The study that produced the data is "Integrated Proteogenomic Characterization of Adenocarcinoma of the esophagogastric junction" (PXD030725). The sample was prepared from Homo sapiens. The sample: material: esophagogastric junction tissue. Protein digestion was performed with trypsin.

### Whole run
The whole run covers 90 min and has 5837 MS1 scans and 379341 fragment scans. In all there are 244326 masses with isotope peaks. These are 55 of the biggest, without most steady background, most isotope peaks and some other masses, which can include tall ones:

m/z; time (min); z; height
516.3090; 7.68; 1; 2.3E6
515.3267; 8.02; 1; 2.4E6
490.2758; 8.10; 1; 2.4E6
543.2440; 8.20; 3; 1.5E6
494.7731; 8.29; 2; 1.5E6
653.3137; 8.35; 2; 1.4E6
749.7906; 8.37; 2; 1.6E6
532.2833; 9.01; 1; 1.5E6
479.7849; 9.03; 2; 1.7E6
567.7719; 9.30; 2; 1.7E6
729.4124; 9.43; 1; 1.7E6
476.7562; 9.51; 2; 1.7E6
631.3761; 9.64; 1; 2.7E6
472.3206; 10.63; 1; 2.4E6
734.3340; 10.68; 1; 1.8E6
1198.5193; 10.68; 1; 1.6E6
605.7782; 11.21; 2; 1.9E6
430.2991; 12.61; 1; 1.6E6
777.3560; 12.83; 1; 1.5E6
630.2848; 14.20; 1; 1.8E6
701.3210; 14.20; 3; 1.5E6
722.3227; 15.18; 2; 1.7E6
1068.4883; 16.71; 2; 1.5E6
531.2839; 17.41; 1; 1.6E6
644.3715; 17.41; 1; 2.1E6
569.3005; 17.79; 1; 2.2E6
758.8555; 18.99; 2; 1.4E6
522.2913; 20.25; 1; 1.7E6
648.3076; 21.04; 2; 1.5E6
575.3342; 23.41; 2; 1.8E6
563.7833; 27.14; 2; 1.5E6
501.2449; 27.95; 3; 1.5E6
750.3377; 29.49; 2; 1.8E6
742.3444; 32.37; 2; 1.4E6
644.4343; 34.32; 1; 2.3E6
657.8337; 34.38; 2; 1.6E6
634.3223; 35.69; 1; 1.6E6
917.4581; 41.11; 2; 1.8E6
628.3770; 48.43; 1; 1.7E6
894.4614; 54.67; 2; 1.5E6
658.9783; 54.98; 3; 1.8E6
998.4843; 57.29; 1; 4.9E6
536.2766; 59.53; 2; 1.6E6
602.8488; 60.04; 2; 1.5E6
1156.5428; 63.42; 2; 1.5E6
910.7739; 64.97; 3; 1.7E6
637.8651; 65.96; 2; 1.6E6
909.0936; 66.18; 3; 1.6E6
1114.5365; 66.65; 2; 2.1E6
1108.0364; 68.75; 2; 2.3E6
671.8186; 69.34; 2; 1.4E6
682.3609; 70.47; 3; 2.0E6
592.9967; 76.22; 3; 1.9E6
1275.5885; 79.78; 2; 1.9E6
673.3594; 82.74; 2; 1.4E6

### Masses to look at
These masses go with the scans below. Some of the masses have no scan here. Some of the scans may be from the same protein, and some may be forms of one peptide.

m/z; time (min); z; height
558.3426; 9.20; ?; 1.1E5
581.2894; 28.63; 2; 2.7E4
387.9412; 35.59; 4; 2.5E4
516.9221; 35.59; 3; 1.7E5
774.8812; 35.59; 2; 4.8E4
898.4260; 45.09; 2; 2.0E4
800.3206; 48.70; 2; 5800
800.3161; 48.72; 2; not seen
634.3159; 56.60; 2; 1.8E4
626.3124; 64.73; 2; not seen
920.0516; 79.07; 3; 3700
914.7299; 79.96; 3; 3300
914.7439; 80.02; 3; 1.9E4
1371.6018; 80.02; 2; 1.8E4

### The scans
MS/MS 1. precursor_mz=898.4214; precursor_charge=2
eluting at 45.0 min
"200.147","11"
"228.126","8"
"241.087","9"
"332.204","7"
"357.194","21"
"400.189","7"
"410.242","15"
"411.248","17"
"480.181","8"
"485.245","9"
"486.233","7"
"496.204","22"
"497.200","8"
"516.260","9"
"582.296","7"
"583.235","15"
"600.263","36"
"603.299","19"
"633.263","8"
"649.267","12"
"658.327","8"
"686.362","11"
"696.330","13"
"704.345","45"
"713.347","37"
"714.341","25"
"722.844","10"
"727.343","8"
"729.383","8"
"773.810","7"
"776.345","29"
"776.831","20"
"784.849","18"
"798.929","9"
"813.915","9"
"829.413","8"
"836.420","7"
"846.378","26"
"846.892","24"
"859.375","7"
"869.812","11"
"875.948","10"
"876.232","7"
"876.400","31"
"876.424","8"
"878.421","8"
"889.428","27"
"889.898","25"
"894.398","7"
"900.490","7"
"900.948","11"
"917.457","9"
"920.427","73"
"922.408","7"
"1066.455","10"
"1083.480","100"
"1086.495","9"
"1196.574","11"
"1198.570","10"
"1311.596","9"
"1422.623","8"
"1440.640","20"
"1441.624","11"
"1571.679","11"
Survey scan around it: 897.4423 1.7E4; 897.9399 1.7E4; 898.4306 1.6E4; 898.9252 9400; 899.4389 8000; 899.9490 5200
Identified fragments:
ion	m/z
y4	516.260
b5-17	583.235
b5	600.263
y5	603.299
b6-17	696.330
y6	704.345
b6	713.347
y13-17^2+	776.345
y13^2+	784.849
b7-17	859.375
b7	876.400
p-17^2+	889.898
y8	920.427
y9-17	1066.455
y9	1083.480
y10	1196.574
y11	1311.596
y12-18	1422.623
y12	1440.640
Candidate sequences:
1) NLQEDIYSETSGHFR (confidence 99%)
Protein: Annexin A10 (ANXA10, Q9UJ72)

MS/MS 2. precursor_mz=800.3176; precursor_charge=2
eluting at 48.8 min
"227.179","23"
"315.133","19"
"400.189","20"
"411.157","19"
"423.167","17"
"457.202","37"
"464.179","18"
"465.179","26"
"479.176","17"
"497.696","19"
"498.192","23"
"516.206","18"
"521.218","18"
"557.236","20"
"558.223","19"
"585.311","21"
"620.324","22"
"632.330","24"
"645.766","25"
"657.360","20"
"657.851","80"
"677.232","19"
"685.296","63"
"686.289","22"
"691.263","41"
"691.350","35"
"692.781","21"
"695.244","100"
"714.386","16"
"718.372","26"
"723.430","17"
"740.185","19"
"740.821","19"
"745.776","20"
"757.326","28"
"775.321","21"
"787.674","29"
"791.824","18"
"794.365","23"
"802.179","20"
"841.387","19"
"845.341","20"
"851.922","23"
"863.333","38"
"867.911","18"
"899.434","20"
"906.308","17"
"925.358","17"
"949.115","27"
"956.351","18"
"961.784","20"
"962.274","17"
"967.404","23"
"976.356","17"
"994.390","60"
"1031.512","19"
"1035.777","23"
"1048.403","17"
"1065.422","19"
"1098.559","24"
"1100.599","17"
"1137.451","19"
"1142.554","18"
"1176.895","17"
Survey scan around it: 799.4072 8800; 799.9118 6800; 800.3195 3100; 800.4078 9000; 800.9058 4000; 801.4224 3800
Identified fragments:
ion	m/z
y4	464.179
b4	479.176
b6-18	677.232
b6	695.244
b8-18	845.341
b8	863.333
b9-18	976.356
b9	994.390
b10	1065.422
Candidate sequences:
1) EEGYTDPAMAAQDAM (confidence 85%)
Protein: Annexin A10 (ANXA10, Q9UJ72)

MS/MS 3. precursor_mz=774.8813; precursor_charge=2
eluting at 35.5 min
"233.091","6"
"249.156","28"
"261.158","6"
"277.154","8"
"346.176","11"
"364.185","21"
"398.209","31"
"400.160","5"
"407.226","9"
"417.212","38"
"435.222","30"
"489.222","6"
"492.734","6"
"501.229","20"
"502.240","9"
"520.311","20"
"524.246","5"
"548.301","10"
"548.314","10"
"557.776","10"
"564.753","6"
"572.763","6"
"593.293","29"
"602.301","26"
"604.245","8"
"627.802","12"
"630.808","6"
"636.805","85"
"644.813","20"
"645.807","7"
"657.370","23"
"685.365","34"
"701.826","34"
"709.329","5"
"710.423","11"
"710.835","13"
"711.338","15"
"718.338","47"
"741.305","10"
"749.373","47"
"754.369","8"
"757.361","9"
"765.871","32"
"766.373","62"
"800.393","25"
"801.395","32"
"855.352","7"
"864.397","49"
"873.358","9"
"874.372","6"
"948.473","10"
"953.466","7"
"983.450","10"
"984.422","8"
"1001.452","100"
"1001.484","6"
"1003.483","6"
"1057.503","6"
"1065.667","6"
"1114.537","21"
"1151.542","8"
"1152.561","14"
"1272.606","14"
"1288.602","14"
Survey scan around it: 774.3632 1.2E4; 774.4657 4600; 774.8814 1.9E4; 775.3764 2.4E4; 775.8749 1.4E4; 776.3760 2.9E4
Identified fragments:
ion	m/z
a2	249.156
y2	261.158
b2	277.154
b3-18	346.176
b3	364.185
y3	398.209
int(HDF)	400.160
a4	407.226
b4-18	417.212
b4	435.222
int(FGFH)	489.222
y8^2+	501.229
y9^2+	557.776
y10^2+	593.293
y5	602.301
y11-18^2+	627.802
y11^2+	636.805
b11^2+	644.813
a6	657.370
b6	685.365
b12^2+	701.826
y12-18^2+	709.329
y12^2+	718.338
y6	749.373
p-18^2+	765.871
p-17^2+	766.373
b7	800.393
y7	864.397
y8-18	983.450
y8-17	984.422
y8	1001.452
y9	1114.537
b10	1151.542
y11	1272.606
b11	1288.602
Candidate sequences:
1) LYSAIHDFGFHNK (confidence 99%)
Protein: Annexin A10 (ANXA10, Q9UJ72)

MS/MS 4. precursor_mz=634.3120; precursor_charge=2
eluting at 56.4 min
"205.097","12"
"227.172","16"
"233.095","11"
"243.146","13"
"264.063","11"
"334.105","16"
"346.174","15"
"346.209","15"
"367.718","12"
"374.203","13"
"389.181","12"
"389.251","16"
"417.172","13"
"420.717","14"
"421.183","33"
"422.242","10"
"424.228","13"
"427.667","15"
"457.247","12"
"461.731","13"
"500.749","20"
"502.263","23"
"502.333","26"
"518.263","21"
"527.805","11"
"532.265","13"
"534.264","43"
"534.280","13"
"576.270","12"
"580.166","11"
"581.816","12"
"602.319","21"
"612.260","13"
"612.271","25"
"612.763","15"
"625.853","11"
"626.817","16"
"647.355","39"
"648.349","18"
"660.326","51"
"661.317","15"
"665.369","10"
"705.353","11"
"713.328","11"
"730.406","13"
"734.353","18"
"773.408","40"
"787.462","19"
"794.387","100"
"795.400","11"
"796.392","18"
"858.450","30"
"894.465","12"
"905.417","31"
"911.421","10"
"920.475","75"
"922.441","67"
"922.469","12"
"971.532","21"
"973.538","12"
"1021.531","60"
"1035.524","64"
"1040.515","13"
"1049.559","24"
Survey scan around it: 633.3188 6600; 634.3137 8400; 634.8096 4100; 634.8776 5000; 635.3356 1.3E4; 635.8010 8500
Identified fragments:
ion	m/z
a2	205.097
b2	233.095
b3	346.174
y6-17^2+	389.181
y3	421.183
y7^2+	461.731
int(LQM[Oxidation]I)	502.263
y8^2+	518.263
y4	534.264
y5	647.355
b6	734.353
y6	794.387
y7-17	905.417
y7	922.441
y8-64	971.532
y8	1035.524
Candidate sequences:
1) TMLQM[Oxidation]ILC[Carbamidomethyl]NK (confidence 99%)
Protein: Annexin A10 (ANXA10, Q9UJ72)

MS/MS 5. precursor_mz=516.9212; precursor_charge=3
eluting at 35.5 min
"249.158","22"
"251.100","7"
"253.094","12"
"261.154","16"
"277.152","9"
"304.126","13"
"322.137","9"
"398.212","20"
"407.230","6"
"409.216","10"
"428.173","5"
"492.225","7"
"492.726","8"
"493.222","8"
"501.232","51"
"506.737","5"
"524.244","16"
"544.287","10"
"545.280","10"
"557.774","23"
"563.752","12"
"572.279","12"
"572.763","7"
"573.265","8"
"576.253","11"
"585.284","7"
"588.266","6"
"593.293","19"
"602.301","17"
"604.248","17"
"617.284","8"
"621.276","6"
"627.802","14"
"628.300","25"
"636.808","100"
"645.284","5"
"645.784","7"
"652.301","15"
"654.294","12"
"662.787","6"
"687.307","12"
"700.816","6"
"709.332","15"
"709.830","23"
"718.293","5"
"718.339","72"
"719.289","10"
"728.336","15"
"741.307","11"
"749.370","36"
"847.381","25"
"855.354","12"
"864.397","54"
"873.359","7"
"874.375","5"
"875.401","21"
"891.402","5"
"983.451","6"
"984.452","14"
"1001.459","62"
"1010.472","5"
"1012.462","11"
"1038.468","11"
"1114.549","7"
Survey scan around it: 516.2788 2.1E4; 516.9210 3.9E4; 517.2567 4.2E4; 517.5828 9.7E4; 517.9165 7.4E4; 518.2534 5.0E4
The same neutral mass as scan 3, in a different charge state and at about the same time. Shared peaks include that scan's y7, y8, y8^2+, y9, y9^2+, y10^2+, y11^2+ and y12^2+.
Identified fragments:
ion	m/z
a2	249.158
int(YS)	251.100
int(HD)	253.094
y2	261.154
b2	277.152
int(YSA-18)	304.126
int(YSA)	322.137
y3	398.212
int(SAIH)	409.216
y8-18^2+	492.225
y8-18^2+ isotope	492.726
y8^2+	501.232
y4	545.280
y9^2+	557.774
y10^2+	593.293
y5	602.301
y11-18^2+	627.802
y11-17^2+	628.300
y11^2+	636.808
y12-18^2+	709.332
y12-17^2+	709.830
y12^2+	718.339
y6	749.370
y7-17	847.381
y7	864.397
y8-18	983.451
y8	1001.459
y9	1114.549
Candidate sequences:
1) LYSAIHDFGFHNK (confidence 99%)
Protein: Annexin A10 (ANXA10, Q9UJ72)

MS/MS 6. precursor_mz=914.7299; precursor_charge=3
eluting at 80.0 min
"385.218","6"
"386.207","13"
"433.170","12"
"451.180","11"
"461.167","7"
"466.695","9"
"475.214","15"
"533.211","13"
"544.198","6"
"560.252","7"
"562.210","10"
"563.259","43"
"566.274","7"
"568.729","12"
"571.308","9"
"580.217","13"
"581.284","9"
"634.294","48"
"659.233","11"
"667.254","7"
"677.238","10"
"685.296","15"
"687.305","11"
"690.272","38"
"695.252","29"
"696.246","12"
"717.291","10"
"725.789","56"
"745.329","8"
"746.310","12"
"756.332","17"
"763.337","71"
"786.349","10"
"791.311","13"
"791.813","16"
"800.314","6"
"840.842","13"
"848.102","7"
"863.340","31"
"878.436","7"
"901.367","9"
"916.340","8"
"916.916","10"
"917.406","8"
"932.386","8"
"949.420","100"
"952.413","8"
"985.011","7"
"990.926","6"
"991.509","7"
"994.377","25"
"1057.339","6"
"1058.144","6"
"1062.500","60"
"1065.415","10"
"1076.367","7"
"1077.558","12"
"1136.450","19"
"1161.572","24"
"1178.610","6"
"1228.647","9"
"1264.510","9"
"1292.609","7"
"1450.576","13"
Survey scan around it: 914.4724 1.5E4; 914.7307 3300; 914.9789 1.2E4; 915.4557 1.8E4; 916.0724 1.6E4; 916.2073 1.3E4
Relative to scan 2, the neutral mass is about 1142.55 Da heavier. Recurring here: scan 2's b6, b8, b9 and b10.
Identified fragments:
ion	m/z
y3-18	385.218
y3-17	386.207
int(EGYT)	451.180
b4-18	461.167
y7-17^2+	466.695
y7^2+	475.214
b5-18	562.210
y4	563.259
b5	580.217
y9^2+	581.284
y5	634.294
a6	667.254
b6-18	677.238
b6	695.252
y6-18	745.329
y6-17	746.310
y6	763.337
b8	863.340
y7-17	932.386
y7	949.420
b9	994.377
y8	1062.500
b10	1065.415
b11	1136.450
y9	1161.572
b12	1264.510
y10	1292.609
b14	1450.576
Candidate sequences:
1) EEGYTDPAMAAQDAMVLWEAC[Carbamidomethyl]QQK (confidence 99%)
Protein: Annexin A10 (ANXA10, Q9UJ72)

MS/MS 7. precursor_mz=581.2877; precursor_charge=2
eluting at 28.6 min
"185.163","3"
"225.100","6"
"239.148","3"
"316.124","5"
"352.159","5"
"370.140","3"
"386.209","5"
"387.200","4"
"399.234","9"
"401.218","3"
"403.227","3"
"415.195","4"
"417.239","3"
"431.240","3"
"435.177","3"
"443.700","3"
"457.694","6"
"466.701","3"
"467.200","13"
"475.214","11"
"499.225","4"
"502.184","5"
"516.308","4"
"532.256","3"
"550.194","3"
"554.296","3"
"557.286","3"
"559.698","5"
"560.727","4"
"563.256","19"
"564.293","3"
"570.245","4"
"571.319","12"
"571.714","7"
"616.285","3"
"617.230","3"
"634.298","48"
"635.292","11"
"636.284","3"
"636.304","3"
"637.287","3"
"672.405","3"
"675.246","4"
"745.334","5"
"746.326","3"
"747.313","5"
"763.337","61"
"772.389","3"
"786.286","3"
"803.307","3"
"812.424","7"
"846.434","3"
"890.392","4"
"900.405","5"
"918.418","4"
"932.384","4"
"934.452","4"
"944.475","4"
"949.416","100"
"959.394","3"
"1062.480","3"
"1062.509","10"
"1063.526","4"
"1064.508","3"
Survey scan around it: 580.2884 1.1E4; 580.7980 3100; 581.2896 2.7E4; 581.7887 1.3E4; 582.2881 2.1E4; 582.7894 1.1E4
Relative to scan 6, the neutral mass is about 1580.61 Da lighter. Recurring here: that scan's y4, y5, y6, y7, y7^2+ and y8.
Identified fragments:
ion	m/z
a2	185.163
y3-17	386.209
b3	399.234
y3	403.227
y7-17^2+	466.701
y7^2+	475.214
y4	563.256
y5	634.298
y6-18	745.334
y6-17	746.326
y6	763.337
y7-17	932.384
y7	949.416
y8	1062.509
Candidate sequences:
1) VLWEAC[Carbamidomethyl]QQK (confidence 99%)
Protein: Annexin A10 (ANXA10, Q9UJ72)

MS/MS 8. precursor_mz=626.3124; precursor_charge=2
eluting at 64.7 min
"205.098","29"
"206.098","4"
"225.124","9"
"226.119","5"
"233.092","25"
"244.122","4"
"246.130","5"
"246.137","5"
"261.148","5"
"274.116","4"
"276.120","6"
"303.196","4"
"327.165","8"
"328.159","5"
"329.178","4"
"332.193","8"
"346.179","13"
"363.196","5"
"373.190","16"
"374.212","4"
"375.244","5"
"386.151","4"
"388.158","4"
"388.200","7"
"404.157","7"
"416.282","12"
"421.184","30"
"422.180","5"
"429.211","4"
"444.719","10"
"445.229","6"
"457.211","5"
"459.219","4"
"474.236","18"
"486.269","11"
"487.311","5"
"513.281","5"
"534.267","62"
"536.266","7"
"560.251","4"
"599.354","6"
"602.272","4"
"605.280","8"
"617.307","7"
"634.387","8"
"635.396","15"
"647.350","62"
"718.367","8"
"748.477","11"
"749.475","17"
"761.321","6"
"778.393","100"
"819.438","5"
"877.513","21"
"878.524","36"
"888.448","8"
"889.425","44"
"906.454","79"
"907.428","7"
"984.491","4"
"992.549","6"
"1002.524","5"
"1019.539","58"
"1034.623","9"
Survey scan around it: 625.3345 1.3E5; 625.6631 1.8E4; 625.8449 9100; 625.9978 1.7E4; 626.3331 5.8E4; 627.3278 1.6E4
Against scan 4, this peptide measures about 16.00 Da lighter. The peaks in common include that scan's b2, b3, y3, y4 and y5. Moved by the same mass: scan 4's b6 to 718.367, y6 to 778.393, y7 to 906.454, y8 to 1019.539.
Identified fragments:
ion	m/z
a2	205.098
b2	233.092
b3	346.179
int(MLQ)	373.190
y3-17	404.157
y3	421.184
b4-17	457.211
b4	474.236
int(LQMI)	486.269
y4	534.267
b5	605.280
p-18^2+	617.307
y5	647.350
b6	718.367
y6	778.393
y7-17	889.425
y7	906.454
y8-17	1002.524
y8	1019.539
Candidate sequences:
1) TMLQMILC[Carbamidomethyl]NK (confidence 99%)
Protein: Annexin A10 (ANXA10, Q9UJ72)

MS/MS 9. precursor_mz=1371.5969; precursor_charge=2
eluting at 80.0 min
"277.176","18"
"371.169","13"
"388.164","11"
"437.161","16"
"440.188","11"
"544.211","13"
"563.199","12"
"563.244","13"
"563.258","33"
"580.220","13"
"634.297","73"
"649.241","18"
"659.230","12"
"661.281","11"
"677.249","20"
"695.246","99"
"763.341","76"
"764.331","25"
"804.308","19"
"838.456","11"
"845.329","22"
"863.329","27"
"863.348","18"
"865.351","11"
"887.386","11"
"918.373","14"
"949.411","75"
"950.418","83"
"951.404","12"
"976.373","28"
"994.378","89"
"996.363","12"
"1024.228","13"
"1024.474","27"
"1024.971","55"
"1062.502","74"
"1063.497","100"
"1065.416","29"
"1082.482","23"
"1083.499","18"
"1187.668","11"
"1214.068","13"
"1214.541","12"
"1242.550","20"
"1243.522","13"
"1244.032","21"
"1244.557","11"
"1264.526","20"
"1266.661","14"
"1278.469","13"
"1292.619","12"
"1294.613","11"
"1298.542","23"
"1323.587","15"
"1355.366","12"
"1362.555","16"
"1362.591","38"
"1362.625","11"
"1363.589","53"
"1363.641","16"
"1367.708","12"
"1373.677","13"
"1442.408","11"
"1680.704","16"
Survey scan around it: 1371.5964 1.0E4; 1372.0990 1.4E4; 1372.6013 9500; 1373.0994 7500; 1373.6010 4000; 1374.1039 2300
The same neutral mass as scan 6, in a different charge state and at about the same time. Shared peaks include scan 6's b10, b12, y4, y5, y6, y7, y8 and y10.
Identified fragments:
ion	m/z
y4	563.258
b5	580.220
y5	634.297
b6-18	677.249
b6	695.246
y6	763.341
b8-18	845.329
b8	863.348
y7	949.411
y7 isotope	950.418
b9-18	976.373
b9	994.378
y18^2+	1024.474
y18^2+ isotope	1024.971
y8	1062.502
b10	1065.416
y22^2+	1242.550
b12	1264.526
y10	1292.619
y23-17^2+	1298.542
p-18^2+	1362.591
y11	1363.641
b16	1680.704
Candidate sequences:
1) EEGYTDPAMAAQDAMVLWEAC[Carbamidomethyl]QQK (confidence 99%)
Protein: Annexin A10 (ANXA10, Q9UJ72)

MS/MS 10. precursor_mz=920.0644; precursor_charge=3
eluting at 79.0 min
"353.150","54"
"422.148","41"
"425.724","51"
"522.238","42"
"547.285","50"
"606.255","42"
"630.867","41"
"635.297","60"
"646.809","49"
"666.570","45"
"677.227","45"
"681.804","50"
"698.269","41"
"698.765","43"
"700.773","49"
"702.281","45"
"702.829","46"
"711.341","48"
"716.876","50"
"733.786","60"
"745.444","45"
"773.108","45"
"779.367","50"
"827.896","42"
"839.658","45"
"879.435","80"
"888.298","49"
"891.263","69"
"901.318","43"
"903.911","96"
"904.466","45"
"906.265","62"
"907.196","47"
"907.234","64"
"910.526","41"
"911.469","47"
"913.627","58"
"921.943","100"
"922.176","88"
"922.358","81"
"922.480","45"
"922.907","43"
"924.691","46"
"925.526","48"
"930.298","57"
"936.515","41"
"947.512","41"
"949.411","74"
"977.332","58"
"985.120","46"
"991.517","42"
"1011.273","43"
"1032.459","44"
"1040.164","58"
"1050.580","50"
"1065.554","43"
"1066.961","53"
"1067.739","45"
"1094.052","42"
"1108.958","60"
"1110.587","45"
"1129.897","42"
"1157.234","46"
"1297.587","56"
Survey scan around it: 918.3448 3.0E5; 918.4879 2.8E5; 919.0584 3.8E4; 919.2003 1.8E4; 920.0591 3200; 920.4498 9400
Identified fragments:
ion	m/z
y10^2+	646.809
y7	949.411
y18^2+	1032.459
Candidate sequences:
1) EEGYTDPAM[Oxidation]AAQDAMVLWEAC[Carbamidomethyl]QQK (confidence 40%)
2) EEGYTDPAMAAQDAM[Oxidation]VLWEAC[Carbamidomethyl]QQK (confidence 20%)
Protein: Annexin A10 (ANXA10, Q9UJ72), if the peptide is right

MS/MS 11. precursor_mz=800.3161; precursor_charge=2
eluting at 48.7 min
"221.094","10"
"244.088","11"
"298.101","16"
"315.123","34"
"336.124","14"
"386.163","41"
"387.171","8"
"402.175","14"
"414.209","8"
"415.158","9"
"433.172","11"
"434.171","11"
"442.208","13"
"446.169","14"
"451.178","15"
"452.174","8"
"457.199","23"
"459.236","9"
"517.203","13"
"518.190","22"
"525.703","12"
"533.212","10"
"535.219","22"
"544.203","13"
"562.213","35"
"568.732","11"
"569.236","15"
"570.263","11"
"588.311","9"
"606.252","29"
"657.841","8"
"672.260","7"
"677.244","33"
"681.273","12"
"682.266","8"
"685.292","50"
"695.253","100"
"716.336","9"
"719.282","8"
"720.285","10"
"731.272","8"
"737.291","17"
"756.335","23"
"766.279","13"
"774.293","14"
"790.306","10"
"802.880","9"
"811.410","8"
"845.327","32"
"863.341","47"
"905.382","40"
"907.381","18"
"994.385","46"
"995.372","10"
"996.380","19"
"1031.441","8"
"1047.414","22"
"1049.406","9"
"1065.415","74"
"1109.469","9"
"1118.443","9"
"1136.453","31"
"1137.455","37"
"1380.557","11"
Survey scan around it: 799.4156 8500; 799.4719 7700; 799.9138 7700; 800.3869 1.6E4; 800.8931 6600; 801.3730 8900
Same precursor as scan 2 and at about the same time. Shared peaks include that scan's b6, b8, b9 and b10.
Identified fragments:
ion	m/z
y2	221.094
b3-18	298.101
y3	336.124
int(AAQD)	386.163
int(PAMAA)	442.208
y4-18	446.169
int(EGYT)	451.178
y5-18	517.203
y5-17	518.190
y5	535.219
b5-18	562.213
y6	606.252
b6-18	677.244
b6	695.253
y7-18	719.282
y7	737.291
b7-18	774.293
b8-18	845.327
b8	863.341
y9	905.382
b9	994.385
b10-18	1047.414
b10	1065.415
b11-18	1118.443
b11	1136.453
b11 isotope	1137.455
Candidate sequences:
1) EEGYTDPAMAAQDAM (confidence 99%)
Protein: Annexin A10 (ANXA10, Q9UJ72)

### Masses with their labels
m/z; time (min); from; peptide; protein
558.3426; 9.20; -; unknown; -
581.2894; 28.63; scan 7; VLWEAC[Carbamidomethyl]QQK; ANXA10
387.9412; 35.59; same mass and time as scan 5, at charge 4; LYSAIHDFGFHNK; ANXA10
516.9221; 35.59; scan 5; LYSAIHDFGFHNK; ANXA10
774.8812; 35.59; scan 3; LYSAIHDFGFHNK; ANXA10
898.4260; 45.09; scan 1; NLQEDIYSETSGHFR; ANXA10
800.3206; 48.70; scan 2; EEGYTDPAMAAQDAM; ANXA10
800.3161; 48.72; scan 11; EEGYTDPAMAAQDAM; ANXA10
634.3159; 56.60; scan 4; TMLQM[Oxidation]ILC[Carbamidomethyl]NK; ANXA10
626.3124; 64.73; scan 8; TMLQMILC[Carbamidomethyl]NK; ANXA10
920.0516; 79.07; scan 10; EEGYTDPAM[Oxidation]AAQDAMVLWEAC[Carbamidomethyl]QQK (only a guess); ANXA10, if the peptide is right
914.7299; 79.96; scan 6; EEGYTDPAMAAQDAMVLWEAC[Carbamidomethyl]QQK; ANXA10
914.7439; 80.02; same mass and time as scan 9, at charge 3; EEGYTDPAMAAQDAMVLWEAC[Carbamidomethyl]QQK; ANXA10
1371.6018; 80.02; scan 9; EEGYTDPAMAAQDAMVLWEAC[Carbamidomethyl]QQK; ANXA10

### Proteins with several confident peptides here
- Scans 1, 2, 3, 4, 5, 6, 7, 8, 9 and 11: 6 peptides of Annexin A10 (ANXA10, Q9UJ72). These scans cover residues 138-152, 164-187, 193-202 and 256-268 of its 324 residues. Scan 10 may belong here too.